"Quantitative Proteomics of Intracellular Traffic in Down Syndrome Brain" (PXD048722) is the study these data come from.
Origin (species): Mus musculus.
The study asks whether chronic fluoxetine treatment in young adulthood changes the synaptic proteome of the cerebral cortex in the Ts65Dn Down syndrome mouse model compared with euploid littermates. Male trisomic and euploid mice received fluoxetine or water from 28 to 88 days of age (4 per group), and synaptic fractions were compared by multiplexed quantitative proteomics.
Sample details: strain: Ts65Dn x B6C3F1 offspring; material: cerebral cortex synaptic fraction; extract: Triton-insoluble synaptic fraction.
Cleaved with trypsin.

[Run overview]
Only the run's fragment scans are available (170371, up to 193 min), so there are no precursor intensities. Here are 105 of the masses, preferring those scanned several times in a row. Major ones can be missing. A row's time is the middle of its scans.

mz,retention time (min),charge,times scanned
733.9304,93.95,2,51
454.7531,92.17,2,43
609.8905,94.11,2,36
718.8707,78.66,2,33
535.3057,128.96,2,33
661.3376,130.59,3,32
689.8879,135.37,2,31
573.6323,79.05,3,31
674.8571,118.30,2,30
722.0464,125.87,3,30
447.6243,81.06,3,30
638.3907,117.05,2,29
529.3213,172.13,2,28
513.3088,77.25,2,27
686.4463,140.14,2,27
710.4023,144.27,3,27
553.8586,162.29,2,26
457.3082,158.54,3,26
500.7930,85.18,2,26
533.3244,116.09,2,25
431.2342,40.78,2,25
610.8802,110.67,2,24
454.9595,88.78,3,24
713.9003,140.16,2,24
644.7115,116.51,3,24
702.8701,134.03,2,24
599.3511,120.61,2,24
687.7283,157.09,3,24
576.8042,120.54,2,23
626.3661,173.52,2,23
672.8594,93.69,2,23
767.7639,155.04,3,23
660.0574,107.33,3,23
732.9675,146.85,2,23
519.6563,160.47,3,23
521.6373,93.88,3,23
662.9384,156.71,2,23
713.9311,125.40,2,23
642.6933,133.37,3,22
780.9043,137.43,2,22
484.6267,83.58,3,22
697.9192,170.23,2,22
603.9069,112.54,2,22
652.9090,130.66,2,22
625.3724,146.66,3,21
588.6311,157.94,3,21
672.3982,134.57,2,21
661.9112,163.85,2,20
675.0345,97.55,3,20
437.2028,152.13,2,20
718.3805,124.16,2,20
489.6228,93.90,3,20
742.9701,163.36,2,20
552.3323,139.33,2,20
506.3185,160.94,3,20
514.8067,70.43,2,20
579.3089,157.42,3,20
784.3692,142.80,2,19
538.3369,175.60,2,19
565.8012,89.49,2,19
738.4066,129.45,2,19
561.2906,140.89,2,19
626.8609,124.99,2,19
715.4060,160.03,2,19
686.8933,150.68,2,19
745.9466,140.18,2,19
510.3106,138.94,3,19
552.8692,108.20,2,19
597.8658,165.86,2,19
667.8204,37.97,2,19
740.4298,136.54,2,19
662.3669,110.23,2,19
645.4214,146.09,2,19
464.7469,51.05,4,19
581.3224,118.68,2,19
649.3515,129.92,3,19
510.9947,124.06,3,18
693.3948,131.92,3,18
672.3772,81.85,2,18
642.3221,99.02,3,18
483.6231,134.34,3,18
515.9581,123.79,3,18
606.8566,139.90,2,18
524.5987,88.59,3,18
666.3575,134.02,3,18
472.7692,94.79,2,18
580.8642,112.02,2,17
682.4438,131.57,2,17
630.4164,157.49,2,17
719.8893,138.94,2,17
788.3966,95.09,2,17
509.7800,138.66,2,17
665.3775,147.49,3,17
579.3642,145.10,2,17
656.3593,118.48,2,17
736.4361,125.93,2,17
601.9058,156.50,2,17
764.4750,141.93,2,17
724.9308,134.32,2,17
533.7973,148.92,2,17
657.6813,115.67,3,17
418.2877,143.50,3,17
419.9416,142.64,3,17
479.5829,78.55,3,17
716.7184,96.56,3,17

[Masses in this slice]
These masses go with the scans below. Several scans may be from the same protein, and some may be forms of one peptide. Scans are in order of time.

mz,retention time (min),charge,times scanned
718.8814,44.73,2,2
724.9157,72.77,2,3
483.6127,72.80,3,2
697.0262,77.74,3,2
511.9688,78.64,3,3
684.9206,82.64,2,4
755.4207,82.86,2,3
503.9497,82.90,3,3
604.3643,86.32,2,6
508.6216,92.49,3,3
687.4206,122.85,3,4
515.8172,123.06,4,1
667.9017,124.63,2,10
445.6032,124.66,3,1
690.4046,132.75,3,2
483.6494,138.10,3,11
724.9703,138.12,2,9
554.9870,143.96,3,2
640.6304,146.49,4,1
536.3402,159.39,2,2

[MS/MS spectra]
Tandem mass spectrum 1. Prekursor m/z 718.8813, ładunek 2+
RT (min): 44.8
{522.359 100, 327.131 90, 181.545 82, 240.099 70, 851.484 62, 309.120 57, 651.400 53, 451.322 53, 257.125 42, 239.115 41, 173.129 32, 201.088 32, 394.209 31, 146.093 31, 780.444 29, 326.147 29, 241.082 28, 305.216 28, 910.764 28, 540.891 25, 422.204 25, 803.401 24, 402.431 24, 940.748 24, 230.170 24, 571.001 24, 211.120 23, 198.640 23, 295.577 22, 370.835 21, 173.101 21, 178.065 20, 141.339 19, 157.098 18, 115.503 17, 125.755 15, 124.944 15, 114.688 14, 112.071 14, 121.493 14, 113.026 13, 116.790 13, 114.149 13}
ID: no confident match

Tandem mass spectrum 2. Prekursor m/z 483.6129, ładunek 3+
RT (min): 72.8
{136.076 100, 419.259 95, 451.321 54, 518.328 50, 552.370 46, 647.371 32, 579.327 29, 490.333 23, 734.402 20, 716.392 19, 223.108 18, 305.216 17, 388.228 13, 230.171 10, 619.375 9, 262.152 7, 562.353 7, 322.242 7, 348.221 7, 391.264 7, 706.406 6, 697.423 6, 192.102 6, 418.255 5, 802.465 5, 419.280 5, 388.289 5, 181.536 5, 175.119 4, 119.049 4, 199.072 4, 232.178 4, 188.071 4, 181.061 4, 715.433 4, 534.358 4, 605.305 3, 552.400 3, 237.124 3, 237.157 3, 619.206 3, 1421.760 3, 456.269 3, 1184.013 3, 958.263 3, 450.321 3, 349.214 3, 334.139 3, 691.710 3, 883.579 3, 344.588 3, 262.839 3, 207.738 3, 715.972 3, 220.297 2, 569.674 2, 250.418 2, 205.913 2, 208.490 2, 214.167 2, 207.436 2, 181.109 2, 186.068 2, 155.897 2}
ID: [TMTpro]-NVESYTK[TMTpro] (confidence 0.99)
Protein: Dolichyl-diphosphooligosaccharide--protein glycosyltransferase subunit 1 (Rpn1, Q91YQ5)
Fragment matches:
451.321: y(1)
552.370: y(2)
715.433: y(3)
802.465: y(4)
419.259: b(1)
518.328: b(2)
647.371: b(3)
734.402: b(4)
534.358: y(2)-H2O
697.423: y(3)-H2O
349.214: y(3)-H2O(2+)
716.392: b(4)-H2O
391.264: a(1)
490.333: a(2)
619.375: a(3)
706.406: a(4)
136.076: imm. Y
305.216: whole tag

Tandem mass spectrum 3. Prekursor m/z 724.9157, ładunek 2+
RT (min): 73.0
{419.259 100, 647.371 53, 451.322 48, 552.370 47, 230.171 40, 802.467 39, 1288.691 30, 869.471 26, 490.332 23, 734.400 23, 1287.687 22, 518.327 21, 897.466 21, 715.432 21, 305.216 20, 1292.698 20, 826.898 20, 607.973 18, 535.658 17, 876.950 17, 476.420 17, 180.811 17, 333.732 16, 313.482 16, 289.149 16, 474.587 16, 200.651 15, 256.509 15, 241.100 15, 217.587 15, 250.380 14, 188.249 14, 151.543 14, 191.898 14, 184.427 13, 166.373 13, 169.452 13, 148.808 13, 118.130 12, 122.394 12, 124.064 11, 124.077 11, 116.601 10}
Same neutral mass as scan 2, at another charge and at about the same time. Recurring here: that scan's b(1), b(2), b(3), b(4), y(1), y(2), y(3) and y(4).
ID: [TMTpro]-NVESYTK[TMTpro] (confidence 0.99)
Protein: Dolichyl-diphosphooligosaccharide--protein glycosyltransferase subunit 1 (Rpn1, Q91YQ5)
Fragment matches:
451.322: y(1)
552.370: y(2)
715.432: y(3)
802.467: y(4)
419.259: b(1)
518.327: b(2)
647.371: b(3)
734.400: b(4)
897.466: b(5)
490.332: a(2)
869.471: a(5)
305.216: whole tag

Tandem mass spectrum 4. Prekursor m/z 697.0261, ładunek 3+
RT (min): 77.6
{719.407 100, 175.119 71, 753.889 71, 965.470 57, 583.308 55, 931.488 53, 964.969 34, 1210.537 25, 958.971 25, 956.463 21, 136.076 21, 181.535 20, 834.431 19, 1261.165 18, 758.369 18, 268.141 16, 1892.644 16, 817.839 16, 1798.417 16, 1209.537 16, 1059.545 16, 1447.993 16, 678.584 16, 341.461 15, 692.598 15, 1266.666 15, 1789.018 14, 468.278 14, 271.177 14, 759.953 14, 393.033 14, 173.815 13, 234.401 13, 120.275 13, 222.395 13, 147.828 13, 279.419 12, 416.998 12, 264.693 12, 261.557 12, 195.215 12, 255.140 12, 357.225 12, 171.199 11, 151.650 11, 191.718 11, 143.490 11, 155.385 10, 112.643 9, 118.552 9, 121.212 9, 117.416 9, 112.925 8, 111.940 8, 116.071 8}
ID: [TMTpro]-YDYQRQPDSGISSIR (confidence 0.99)
Protein: Dolichyl-diphosphooligosaccharide--protein glycosyltransferase subunit 1 (Rpn1, Q91YQ5)
Fragment matches:
175.119: y(1)
719.407: y(7)
834.431: y(8)
931.488: y(9)
1059.545: y(10)
753.889: y(13)(2+)
468.278: b(1)
583.308: b(2)
271.177: y(2)-NH3
357.225: y(3)-H2O
136.076: imm. Y

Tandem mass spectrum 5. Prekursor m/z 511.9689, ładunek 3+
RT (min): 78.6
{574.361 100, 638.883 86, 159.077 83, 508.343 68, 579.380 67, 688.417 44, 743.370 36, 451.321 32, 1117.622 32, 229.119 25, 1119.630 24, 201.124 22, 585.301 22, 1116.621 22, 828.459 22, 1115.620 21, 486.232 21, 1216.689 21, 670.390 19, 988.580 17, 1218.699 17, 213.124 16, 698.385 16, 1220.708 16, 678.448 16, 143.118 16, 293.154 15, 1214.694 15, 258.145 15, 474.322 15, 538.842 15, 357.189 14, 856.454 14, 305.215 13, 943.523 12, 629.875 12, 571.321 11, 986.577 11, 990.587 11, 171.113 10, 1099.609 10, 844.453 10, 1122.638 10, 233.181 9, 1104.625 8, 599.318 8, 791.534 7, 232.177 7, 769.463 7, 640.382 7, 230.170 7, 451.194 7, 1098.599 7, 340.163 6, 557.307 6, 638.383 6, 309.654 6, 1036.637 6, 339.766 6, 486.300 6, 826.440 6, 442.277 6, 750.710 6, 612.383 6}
ID: SAVEAERLVAGK[TMTpro] (confidence 0.99)
Protein: Dolichyl-diphosphooligosaccharide--protein glycosyltransferase subunit 1 (Rpn1, Q91YQ5)
Fragment matches:
451.321: y(1)
508.343: y(2)
579.380: y(3)
678.448: y(4)
791.534: y(5)
474.322: y(6)(2+)
538.842: y(7)(2+)
574.361: y(8)(2+)
638.883: y(9)(2+)
688.417: y(10)(2+)
159.077: b(2)
258.145: b(3)
743.370: b(7)
856.454: b(8)
629.875: y(9)-H2O(2+)
828.459: a(8)
143.118: AV-CO internal
171.113: AV internal
201.124: VE-CO internal
229.119: VE internal
357.189: AER internal
486.232: EAER internal
305.215: whole tag

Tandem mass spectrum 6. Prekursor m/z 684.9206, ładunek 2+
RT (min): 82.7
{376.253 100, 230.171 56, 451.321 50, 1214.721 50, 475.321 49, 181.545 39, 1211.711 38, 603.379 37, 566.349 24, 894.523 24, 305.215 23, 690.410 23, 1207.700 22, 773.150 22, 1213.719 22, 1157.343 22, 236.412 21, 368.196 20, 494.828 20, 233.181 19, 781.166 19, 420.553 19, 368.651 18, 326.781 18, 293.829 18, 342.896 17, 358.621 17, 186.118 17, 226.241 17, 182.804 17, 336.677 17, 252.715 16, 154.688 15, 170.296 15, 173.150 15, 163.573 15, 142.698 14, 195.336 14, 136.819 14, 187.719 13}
ID: [TMTpro]-AVQSLDK[TMTpro] (confidence 0.98)
Protein: Actin-related protein 2/3 complex subunit 5 (Arpc5, Q9CPW4)
Fragment matches:
451.321: y(1)
566.349: y(2)
894.523: y(5)
376.253: b(1)
475.321: b(2)
603.379: b(3)
690.410: b(4)
305.215: whole tag

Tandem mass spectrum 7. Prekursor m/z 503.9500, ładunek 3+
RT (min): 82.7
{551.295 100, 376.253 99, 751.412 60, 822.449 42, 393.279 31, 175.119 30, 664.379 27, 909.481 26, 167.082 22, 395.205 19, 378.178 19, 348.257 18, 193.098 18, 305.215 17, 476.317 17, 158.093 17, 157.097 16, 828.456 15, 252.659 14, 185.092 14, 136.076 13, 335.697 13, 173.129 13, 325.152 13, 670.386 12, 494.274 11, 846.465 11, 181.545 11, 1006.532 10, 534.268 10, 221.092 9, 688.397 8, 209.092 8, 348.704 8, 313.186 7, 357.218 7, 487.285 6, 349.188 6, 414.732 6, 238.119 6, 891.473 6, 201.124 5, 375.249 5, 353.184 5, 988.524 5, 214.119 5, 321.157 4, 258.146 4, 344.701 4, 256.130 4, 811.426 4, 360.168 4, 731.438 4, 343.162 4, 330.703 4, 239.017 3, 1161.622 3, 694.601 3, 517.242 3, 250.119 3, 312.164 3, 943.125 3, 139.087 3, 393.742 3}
ID: [TMTpro]-AQPSASLGVGYR (confidence 0.99)
Protein: RNA-binding protein 14 (Rbm14, Q8C2Q3)
Fragment matches:
175.119: y(1)
395.205: y(3)
494.274: y(4)
551.295: y(5)
664.379: y(6)
751.412: y(7)
822.449: y(8)
909.481: y(9)
1006.532: y(10)
376.253: b(1)
688.397: b(4)
846.465: b(6)
158.093: y(1)-NH3
321.157: y(2)-NH3
378.178: y(3)-NH3
534.268: y(5)-NH3
891.473: y(9)-H2O
988.524: y(10)-H2O
487.285: b(2)-NH3
670.386: b(4)-H2O
828.456: b(6)-H2O
348.257: a(1)
476.317: a(2)
157.097: GV internal
167.082: PS-H2O internal
173.129: SL-CO internal
185.092: PS internal
193.098: GY-CO internal
201.124: SL internal
214.119: GVG internal
221.092: GY internal
238.119: PSA-H2O internal
256.130: PSA internal
258.146: SLG internal
343.162: PSAS internal
136.076: imm. Y
305.215: whole tag

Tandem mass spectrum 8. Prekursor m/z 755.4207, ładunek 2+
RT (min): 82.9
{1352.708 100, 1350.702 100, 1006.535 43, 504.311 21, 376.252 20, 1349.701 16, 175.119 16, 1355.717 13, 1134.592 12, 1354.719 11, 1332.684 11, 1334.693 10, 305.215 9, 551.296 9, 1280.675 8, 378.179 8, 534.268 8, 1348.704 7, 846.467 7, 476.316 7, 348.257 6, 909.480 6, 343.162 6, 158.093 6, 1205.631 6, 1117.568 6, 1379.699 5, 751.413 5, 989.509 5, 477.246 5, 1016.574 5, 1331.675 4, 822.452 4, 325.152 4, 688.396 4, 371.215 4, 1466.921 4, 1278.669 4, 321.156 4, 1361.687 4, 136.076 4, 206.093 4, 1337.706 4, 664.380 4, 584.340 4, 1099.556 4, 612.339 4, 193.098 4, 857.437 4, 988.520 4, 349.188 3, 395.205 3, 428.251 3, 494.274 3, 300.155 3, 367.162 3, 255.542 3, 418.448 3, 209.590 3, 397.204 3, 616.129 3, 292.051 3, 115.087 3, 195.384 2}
Same neutral mass as scan 7, in a different charge state and at about the same time. The peaks in common include that scan's y(3), y(4), y(5), y(6), y(7), y(8), y(9) and y(10).
ID: [TMTpro]-AQPSASLGVGYR (confidence 0.99)
Protein: RNA-binding protein 14 (Rbm14, Q8C2Q3)
Fragment matches:
175.119: y(1)
395.205: y(3)
494.274: y(4)
551.296: y(5)
664.380: y(6)
751.413: y(7)
822.452: y(8)
909.480: y(9)
1006.535: y(10)
1134.592: y(11)
376.252: b(1)
504.311: b(2)
688.396: b(4)
846.467: b(6)
1016.574: b(8)
158.093: y(1)-NH3
321.156: y(2)-NH3
378.179: y(3)-NH3
477.246: y(4)-NH3
534.268: y(5)-NH3
988.520: y(10)-H2O
989.509: y(10)-NH3
1117.568: y(11)-NH3
584.340: b(3)-NH3
348.257: a(1)
476.316: a(2)
343.162: PSAS internal
136.076: imm. Y
305.215: whole tag

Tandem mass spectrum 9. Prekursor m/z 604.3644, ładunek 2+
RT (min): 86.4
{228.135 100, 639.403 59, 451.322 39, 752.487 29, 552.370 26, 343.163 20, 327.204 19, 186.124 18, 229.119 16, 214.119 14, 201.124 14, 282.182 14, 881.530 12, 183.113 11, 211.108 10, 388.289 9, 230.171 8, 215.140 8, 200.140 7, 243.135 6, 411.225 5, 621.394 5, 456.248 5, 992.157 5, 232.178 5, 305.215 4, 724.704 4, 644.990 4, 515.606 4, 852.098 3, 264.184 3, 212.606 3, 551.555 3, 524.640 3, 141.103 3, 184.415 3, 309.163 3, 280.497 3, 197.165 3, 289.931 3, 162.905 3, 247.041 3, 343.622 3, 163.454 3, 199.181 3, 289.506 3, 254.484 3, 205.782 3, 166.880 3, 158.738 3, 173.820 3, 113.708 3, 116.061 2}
ID: INVELSTK[TMTpro] (confidence 0.99)
Protein: RNA-binding protein 14 (Rbm14, Q8C2Q3)
Fragment matches:
451.322: y(1)
552.370: y(2)
639.403: y(3)
752.487: y(4)
881.530: y(5)
228.135: b(2)
327.204: b(3)
456.248: b(4)
621.394: y(3)-H2O
211.108: b(2)-NH3
200.140: a(2)
183.113: LS-H2O internal
186.124: NV-CO internal
201.124: LS internal
214.119: NV internal
215.140: EL-CO internal
229.119: VE internal
243.135: EL internal
343.163: NVE internal
305.215: whole tag

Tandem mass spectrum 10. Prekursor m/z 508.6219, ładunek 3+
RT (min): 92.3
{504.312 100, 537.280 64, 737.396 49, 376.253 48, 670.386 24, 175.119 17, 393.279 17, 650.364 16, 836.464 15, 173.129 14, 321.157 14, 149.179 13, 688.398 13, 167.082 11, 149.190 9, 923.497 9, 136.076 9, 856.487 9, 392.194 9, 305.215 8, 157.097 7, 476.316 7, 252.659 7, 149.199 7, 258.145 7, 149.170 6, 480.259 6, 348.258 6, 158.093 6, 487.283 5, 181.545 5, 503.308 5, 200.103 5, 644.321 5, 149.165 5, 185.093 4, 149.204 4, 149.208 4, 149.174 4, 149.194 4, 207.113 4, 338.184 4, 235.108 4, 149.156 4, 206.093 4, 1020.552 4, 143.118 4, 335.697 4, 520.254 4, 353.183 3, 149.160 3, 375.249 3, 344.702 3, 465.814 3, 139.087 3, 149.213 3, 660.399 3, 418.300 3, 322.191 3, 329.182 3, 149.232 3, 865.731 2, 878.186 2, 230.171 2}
ID: [TMTpro]-AQPSVSLGAAYR (confidence 0.99)
Protein: RNA-binding protein 14 (Rbm14, Q8C2Q3)
Fragment matches:
175.119: y(1)
338.184: y(2)
480.259: y(4)
537.280: y(5)
650.364: y(6)
737.396: y(7)
836.464: y(8)
923.497: y(9)
1020.552: y(10)
376.253: b(1)
504.312: b(2)
688.398: b(4)
158.093: y(1)-NH3
321.157: y(2)-NH3
392.194: y(3)-NH3
520.254: y(5)-NH3
487.283: b(2)-NH3
670.386: b(4)-H2O
856.487: b(6)-H2O
348.258: a(1)
476.316: a(2)
660.399: a(4)
157.097: PS-CO internal
167.082: PS-H2O internal
185.093: PS internal
200.103: GAA internal
207.113: AY-CO internal
235.108: AY internal
258.145: SLG internal
329.182: SLGA internal
136.076: imm. Y
305.215: whole tag

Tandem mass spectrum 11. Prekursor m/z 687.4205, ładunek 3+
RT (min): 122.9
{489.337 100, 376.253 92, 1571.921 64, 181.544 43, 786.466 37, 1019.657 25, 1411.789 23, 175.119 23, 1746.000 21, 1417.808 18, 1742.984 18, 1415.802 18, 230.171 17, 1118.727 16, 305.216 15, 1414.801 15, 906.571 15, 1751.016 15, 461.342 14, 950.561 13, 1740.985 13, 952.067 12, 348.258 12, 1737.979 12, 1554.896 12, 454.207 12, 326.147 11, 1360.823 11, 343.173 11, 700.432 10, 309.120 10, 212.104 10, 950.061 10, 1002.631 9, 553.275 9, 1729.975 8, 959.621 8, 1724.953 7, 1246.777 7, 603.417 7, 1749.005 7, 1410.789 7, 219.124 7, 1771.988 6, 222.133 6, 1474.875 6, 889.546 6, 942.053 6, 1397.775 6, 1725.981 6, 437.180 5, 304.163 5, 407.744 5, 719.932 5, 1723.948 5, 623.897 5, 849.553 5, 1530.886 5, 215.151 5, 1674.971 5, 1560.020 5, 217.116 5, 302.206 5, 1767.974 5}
ID: [TMTpro]-AIPNNQVLGK[TMTpro]IER (confidence 0.99)
Protein: Endothelial differentiation-related factor 1 (Edf1, Q9JMG1)
Fragment matches:
175.119: y(1)
304.163: y(2)
849.553: y(4)
906.571: y(5)
1019.657: y(6)
1118.727: y(7)
1246.777: y(8)
623.897: y(8)(2+)
1360.823: y(9)
1474.875: y(10)
1571.921: y(11)
786.466: y(11)(2+)
376.253: b(1)
489.337: b(2)
700.432: b(4)
889.546: y(5)-NH3
1002.631: y(6)-NH3
1554.896: y(11)-NH3
348.258: a(1)
461.342: a(2)
212.104: PN internal
326.147: PNN internal
454.207: PNNQ internal
553.275: PNNQV internal
603.417: LGK[TMTpro] internal
305.216: whole tag

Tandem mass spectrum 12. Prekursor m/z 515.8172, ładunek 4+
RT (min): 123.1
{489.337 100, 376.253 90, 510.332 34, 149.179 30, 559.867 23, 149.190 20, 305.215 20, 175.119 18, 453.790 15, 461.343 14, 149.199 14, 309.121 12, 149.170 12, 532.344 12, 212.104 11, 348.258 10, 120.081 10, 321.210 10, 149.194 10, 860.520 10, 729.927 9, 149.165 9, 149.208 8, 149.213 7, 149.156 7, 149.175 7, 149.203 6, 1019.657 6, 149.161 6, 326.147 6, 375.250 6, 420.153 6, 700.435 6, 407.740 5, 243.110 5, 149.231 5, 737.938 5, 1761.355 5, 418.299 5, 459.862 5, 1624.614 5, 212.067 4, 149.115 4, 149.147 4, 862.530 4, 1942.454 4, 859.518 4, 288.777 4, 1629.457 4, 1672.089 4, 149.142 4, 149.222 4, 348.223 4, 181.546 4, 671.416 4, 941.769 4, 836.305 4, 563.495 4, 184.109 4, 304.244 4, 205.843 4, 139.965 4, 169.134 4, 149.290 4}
The same neutral mass as scan 11, in a different charge state and at about the same time. The peaks in common include that scan's b(1), b(2), b(4), y(1) and y(6).
ID: [TMTpro]-AIPNNQVLGK[TMTpro]IER (confidence 0.99)
Protein: Endothelial differentiation-related factor 1 (Edf1, Q9JMG1)
Fragment matches:
175.119: y(1)
453.790: y(5)(2+)
1019.657: y(6)
510.332: y(6)(2+)
559.867: y(7)(2+)
737.938: y(10)(2+)
376.253: b(1)
489.337: b(2)
700.435: b(4)
348.258: a(1)
461.343: a(2)
184.109: PN-CO internal
212.104: PN internal
243.110: NQ internal
326.147: PNN internal
305.215: whole tag

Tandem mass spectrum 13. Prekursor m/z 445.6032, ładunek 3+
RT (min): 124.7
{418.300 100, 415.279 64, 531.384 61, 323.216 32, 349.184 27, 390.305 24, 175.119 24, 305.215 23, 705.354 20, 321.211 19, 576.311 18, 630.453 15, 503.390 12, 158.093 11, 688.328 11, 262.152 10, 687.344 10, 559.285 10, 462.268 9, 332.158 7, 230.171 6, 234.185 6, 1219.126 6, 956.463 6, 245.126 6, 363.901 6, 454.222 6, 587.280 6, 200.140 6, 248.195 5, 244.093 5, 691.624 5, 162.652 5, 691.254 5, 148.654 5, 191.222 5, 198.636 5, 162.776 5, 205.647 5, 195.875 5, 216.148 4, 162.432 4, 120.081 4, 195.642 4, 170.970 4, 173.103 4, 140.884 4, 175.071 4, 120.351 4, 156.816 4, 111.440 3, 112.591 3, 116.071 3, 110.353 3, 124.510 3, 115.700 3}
ID: [TMTpro]-LIVENLSSR (confidence 0.99)
Protein: Serine/arginine-rich splicing factor 4 (Srsf4, Q8VE97) (or a close relative)
Fragment matches:
175.119: y(1)
262.152: y(2)
349.184: y(3)
462.268: y(4)
576.311: y(5)
705.354: y(6)
418.300: b(1)
531.384: b(2)
630.453: b(3)
158.093: y(1)-NH3
245.126: y(2)-NH3
332.158: y(3)-NH3
559.285: y(5)-NH3
687.344: y(6)-H2O
688.328: y(6)-NH3
390.305: a(1)
503.390: a(2)
175.071: SS internal
244.093: EN internal
305.215: whole tag

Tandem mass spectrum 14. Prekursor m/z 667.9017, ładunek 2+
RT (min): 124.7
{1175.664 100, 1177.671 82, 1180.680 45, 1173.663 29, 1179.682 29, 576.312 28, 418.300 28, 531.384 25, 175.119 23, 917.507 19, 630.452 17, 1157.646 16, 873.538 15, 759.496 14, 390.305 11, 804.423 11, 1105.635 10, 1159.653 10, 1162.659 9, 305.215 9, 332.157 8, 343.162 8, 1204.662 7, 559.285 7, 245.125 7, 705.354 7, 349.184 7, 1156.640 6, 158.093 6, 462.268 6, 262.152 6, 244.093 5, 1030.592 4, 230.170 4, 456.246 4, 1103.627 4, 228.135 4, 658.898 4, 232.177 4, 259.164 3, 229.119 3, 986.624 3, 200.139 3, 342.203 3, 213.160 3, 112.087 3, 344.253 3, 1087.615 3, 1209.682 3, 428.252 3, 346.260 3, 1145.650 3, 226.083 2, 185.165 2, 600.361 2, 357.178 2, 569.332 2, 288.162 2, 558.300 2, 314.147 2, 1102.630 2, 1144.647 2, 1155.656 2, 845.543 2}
Same neutral mass as scan 13, in a different charge state and at about the same time. Shared peaks include scan 13's b(2), b(3), y(1), y(2), y(3), y(4), y(5) and y(6).
ID: [TMTpro]-LIVENLSSR (confidence 0.99)
Protein: Serine/arginine-rich splicing factor 4 (Srsf4, Q8VE97) (or a close relative)
Fragment matches:
175.119: y(1)
262.152: y(2)
349.184: y(3)
462.268: y(4)
576.312: y(5)
705.354: y(6)
804.423: y(7)
917.507: y(8)
418.300: b(1)
531.384: b(2)
630.452: b(3)
759.496: b(4)
873.538: b(5)
986.624: b(6)
158.093: y(1)-NH3
245.125: y(2)-NH3
332.157: y(3)-NH3
558.300: y(5)-H2O
559.285: y(5)-NH3
390.305: a(1)
845.543: a(5)
658.898: prec-H2O(2+)
342.203: IVE internal
343.162: VEN internal
357.178: ENL internal
456.246: IVEN internal
112.087: imm. R-NH3
305.215: whole tag

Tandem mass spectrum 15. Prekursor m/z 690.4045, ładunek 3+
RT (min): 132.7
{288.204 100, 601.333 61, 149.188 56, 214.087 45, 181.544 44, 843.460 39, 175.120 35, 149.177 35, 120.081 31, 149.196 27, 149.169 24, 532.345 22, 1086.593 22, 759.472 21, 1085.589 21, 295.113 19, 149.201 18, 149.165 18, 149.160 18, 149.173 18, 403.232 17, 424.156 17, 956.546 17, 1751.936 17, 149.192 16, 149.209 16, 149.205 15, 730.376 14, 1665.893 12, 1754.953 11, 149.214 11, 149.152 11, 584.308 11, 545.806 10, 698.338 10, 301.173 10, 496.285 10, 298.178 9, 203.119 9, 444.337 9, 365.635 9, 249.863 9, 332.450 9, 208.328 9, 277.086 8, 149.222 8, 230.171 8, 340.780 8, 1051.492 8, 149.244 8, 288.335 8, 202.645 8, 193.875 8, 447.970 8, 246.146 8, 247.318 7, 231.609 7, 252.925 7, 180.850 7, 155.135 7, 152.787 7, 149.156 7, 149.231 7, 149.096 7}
ID: [TMTpro]-GVAINFVK[TMTpro]NDDIR (confidence 0.90)
Protein: Eukaryotic initiation factor 4A-III (Eif4a3, Q91VC3)
Fragment matches:
175.120: y(1)
288.204: y(2)
403.232: y(3)
532.345: b(3)
759.472: b(5)
120.081: imm. F

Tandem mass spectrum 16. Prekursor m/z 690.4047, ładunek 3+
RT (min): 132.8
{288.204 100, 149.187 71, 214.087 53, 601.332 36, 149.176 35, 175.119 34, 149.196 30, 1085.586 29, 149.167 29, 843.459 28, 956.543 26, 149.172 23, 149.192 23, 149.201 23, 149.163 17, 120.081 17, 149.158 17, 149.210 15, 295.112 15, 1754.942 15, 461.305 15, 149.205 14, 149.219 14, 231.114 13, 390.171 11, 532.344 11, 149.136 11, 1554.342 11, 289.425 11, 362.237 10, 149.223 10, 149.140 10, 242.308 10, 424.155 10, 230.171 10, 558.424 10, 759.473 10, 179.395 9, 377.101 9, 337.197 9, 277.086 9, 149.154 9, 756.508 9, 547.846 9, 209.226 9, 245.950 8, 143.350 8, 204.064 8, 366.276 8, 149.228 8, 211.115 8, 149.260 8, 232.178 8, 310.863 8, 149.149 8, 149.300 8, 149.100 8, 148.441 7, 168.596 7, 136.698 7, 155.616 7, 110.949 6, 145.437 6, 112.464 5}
The same precursor as scan 15 and at about the same time. The peaks in common include scan 15's b(3), b(5), y(1) and y(2).
ID: [TMTpro]-GVAINFVK[TMTpro]NDDIR (confidence 0.99)
Protein: Eukaryotic initiation factor 4A-III (Eif4a3, Q91VC3)
Fragment matches:
175.119: y(1)
288.204: y(2)
362.237: b(1)
461.305: b(2)
532.344: b(3)
759.473: b(5)
120.081: imm. F

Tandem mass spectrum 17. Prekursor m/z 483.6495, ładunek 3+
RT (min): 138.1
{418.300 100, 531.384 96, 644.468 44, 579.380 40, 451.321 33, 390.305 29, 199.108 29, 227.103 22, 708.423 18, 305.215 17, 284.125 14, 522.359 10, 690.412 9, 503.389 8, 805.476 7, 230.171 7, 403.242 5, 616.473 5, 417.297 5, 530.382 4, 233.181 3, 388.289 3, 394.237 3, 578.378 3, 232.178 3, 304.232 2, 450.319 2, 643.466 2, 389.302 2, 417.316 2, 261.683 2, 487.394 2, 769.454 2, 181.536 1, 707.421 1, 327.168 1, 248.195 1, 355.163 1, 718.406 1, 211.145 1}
ID: [TMTpro]-IILPEGAK[TMTpro] (confidence 0.99)
Protein: Dolichyl-diphosphooligosaccharide--protein glycosyltransferase subunit 1 (Rpn1, Q91YQ5)
Fragment matches:
451.321: y(1)
522.359: y(2)
261.683: y(2)(2+)
579.380: y(3)
708.423: y(4)
805.476: y(5)
403.242: y(5)(2+)
418.300: b(1)
531.384: b(2)
644.468: b(3)
690.412: y(4)-H2O
394.237: y(5)-H2O(2+)
390.305: a(1)
503.389: a(2)
616.473: a(3)
199.108: PE-CO internal
211.145: LP internal
227.103: PE internal
284.125: PEG internal
355.163: PEGA internal
305.215: whole tag

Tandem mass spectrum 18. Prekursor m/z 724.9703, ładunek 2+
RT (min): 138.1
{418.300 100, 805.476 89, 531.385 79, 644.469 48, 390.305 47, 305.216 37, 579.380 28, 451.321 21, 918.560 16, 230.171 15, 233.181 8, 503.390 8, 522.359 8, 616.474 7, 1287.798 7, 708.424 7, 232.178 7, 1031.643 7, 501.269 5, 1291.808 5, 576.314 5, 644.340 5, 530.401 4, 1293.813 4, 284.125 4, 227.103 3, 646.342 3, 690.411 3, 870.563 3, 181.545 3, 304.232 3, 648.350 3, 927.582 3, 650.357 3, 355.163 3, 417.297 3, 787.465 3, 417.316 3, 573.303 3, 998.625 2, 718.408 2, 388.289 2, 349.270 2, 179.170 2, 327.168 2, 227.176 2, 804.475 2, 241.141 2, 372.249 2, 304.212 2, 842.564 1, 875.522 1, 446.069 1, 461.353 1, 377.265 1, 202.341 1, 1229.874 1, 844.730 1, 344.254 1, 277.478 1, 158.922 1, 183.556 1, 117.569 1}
Same neutral mass as scan 17, at another charge and at about the same time. The peaks in common include that scan's b(1), b(2), b(3), y(1), y(2), y(3), y(4) and y(5).
ID: [TMTpro]-IILPEGAK[TMTpro] (confidence 0.99)
Protein: Dolichyl-diphosphooligosaccharide--protein glycosyltransferase subunit 1 (Rpn1, Q91YQ5)
Fragment matches:
451.321: y(1)
522.359: y(2)
579.380: y(3)
708.424: y(4)
805.476: y(5)
918.560: y(6)
1031.643: y(7)
418.300: b(1)
531.385: b(2)
644.469: b(3)
870.563: b(5)
927.582: b(6)
998.625: b(7)
690.411: y(4)-H2O
787.465: y(5)-H2O
390.305: a(1)
503.390: a(2)
616.474: a(3)
842.564: a(5)
227.103: PE internal
227.176: IL internal
284.125: PEG internal
355.163: PEGA internal
305.216: whole tag

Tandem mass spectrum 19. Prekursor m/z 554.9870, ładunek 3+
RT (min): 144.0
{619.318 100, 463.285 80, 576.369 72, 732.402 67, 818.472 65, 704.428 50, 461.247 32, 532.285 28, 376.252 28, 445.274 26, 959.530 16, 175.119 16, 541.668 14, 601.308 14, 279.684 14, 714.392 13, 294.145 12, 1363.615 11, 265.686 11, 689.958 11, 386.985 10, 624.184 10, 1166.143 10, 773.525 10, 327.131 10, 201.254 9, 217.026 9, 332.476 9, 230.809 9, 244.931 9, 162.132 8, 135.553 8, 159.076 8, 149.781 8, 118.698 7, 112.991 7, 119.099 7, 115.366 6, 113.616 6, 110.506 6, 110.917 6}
ID: [TMTpro]-ASLQNLLSASQAR (confidence 0.99)
Protein: Fumarylacetoacetase (Fah, P35505)
Fragment matches:
175.119: y(1)
461.247: y(4)
532.285: y(5)
619.318: y(6)
732.402: y(7)
959.530: y(9)
376.252: b(1)
463.285: b(2)
576.369: b(3)
704.428: b(4)
818.472: b(5)
601.308: y(6)-H2O
714.392: y(7)-H2O
445.274: b(2)-H2O
159.076: SA internal

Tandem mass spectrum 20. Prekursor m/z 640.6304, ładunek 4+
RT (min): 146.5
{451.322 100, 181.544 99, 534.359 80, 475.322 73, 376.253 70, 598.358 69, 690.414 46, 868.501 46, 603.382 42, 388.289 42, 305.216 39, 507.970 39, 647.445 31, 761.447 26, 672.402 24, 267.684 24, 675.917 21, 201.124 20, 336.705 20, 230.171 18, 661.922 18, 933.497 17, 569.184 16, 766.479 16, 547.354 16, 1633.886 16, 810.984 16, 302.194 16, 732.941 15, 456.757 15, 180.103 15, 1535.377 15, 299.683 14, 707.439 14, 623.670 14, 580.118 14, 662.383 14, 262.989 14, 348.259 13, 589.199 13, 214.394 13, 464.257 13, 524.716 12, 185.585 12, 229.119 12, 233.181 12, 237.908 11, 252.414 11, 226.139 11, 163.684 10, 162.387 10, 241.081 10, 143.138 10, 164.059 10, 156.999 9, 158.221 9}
Against scan 6, this peptide measures about 1190.67 Da heavier. Shared peaks include that scan's b(1), b(2), b(3), b(4) and y(1).
ID: [TMTpro]-AVQSLDK[TMTpro]NGVDLLM[Oxidation]K[TMTpro] (confidence 0.99)
Protein: Actin-related protein 2/3 complex subunit 5 (Arpc5, Q9CPW4)
Fragment matches:
451.322: y(1)
598.358: y(2)
299.683: y(2)(2+)
376.253: b(1)
475.322: b(2)
603.382: b(3)
690.414: b(4)
675.917: b(7)(2+)
732.941: b(8)(2+)
761.447: b(9)(2+)
810.984: b(10)(2+)
868.501: b(11)(2+)
534.359: y(2)-CH4SO
267.684: y(2)-CH4SO(2+)
647.445: y(3)-CH4SO
672.402: b(4)-H2O
348.259: a(1)
201.124: SL internal
229.119: LD internal
547.354: K[TMTpro]N internal
662.383: DK[TMTpro]N internal
305.216: whole tag

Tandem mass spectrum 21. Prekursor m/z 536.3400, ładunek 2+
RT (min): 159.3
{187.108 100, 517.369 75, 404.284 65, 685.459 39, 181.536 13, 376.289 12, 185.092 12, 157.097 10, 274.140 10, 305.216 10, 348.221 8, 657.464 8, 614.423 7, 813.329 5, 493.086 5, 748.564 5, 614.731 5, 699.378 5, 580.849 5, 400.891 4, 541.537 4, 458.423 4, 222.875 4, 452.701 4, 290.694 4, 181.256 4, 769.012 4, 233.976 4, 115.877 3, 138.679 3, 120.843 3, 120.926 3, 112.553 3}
ID: [TMTpro]-VLPALSPA (confidence 0.99)
Protein: Fumarylacetoacetase (Fah, P35505)
Fragment matches:
187.108: y(2)
274.140: y(3)
404.284: b(1)
517.369: b(2)
614.423: b(3)
685.459: b(4)
376.289: a(1)
657.464: a(4)
157.097: SP-CO internal
185.092: SP internal
305.216: whole tag

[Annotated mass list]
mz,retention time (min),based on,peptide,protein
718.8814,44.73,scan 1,no label,-
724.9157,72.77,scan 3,[TMTpro]-NVESYTK[TMTpro],Rpn1
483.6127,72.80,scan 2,[TMTpro]-NVESYTK[TMTpro],Rpn1
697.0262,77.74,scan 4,[TMTpro]-YDYQRQPDSGISSIR,Rpn1
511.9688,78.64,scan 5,SAVEAERLVAGK[TMTpro],Rpn1
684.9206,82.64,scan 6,[TMTpro]-AVQSLDK[TMTpro],Arpc5
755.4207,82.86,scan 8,[TMTpro]-AQPSASLGVGYR,Rbm14
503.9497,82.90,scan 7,[TMTpro]-AQPSASLGVGYR,Rbm14
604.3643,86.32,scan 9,INVELSTK[TMTpro],Rbm14
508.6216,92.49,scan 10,[TMTpro]-AQPSVSLGAAYR,Rbm14
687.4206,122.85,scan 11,[TMTpro]-AIPNNQVLGK[TMTpro]IER,Edf1
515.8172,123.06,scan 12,[TMTpro]-AIPNNQVLGK[TMTpro]IER,Edf1
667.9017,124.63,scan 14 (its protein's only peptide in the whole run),[TMTpro]-LIVENLSSR,Srsf4 (or a close relative) (rests on one peptide)
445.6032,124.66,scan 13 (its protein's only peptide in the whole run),[TMTpro]-LIVENLSSR,Srsf4 (or a close relative) (rests on one peptide)
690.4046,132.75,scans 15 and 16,[TMTpro]-GVAINFVK[TMTpro]NDDIR,Eif4a3
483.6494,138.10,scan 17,[TMTpro]-IILPEGAK[TMTpro],Rpn1
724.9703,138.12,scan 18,[TMTpro]-IILPEGAK[TMTpro],Rpn1
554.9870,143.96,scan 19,[TMTpro]-ASLQNLLSASQAR,Fah
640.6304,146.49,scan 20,[TMTpro]-AVQSLDK[TMTpro]NGVDLLM[Oxidation]K[TMTpro],Arpc5
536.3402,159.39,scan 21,[TMTpro]-VLPALSPA,Fah

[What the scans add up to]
- Scans 2, 3, 4, 5, 17 and 18: 4 peptides of Dolichyl-diphosphooligosaccharide--protein glycosyltransferase subunit 1 (Rpn1, Q91YQ5). These scans cover residues 182-188, 265-279, 373-380 and 566-577 of its 608 residues.
- Scans 6 and 20: 2 peptides of Actin-related protein 2/3 complex subunit 5 (Arpc5, Q9CPW4). These scans cover residues 94-108 of its 151 residues.
- Scans 7, 8, 9 and 10: 3 peptides of RNA-binding protein 14 (Rbm14, Q8C2Q3). These scans cover residues 142-149 and 239-262 of its 669 residues.
- Scans 19 and 21: 2 peptides of Fumarylacetoacetase (Fah, P35505). These scans cover residues 83-95 and 412-419 of its 419 residues.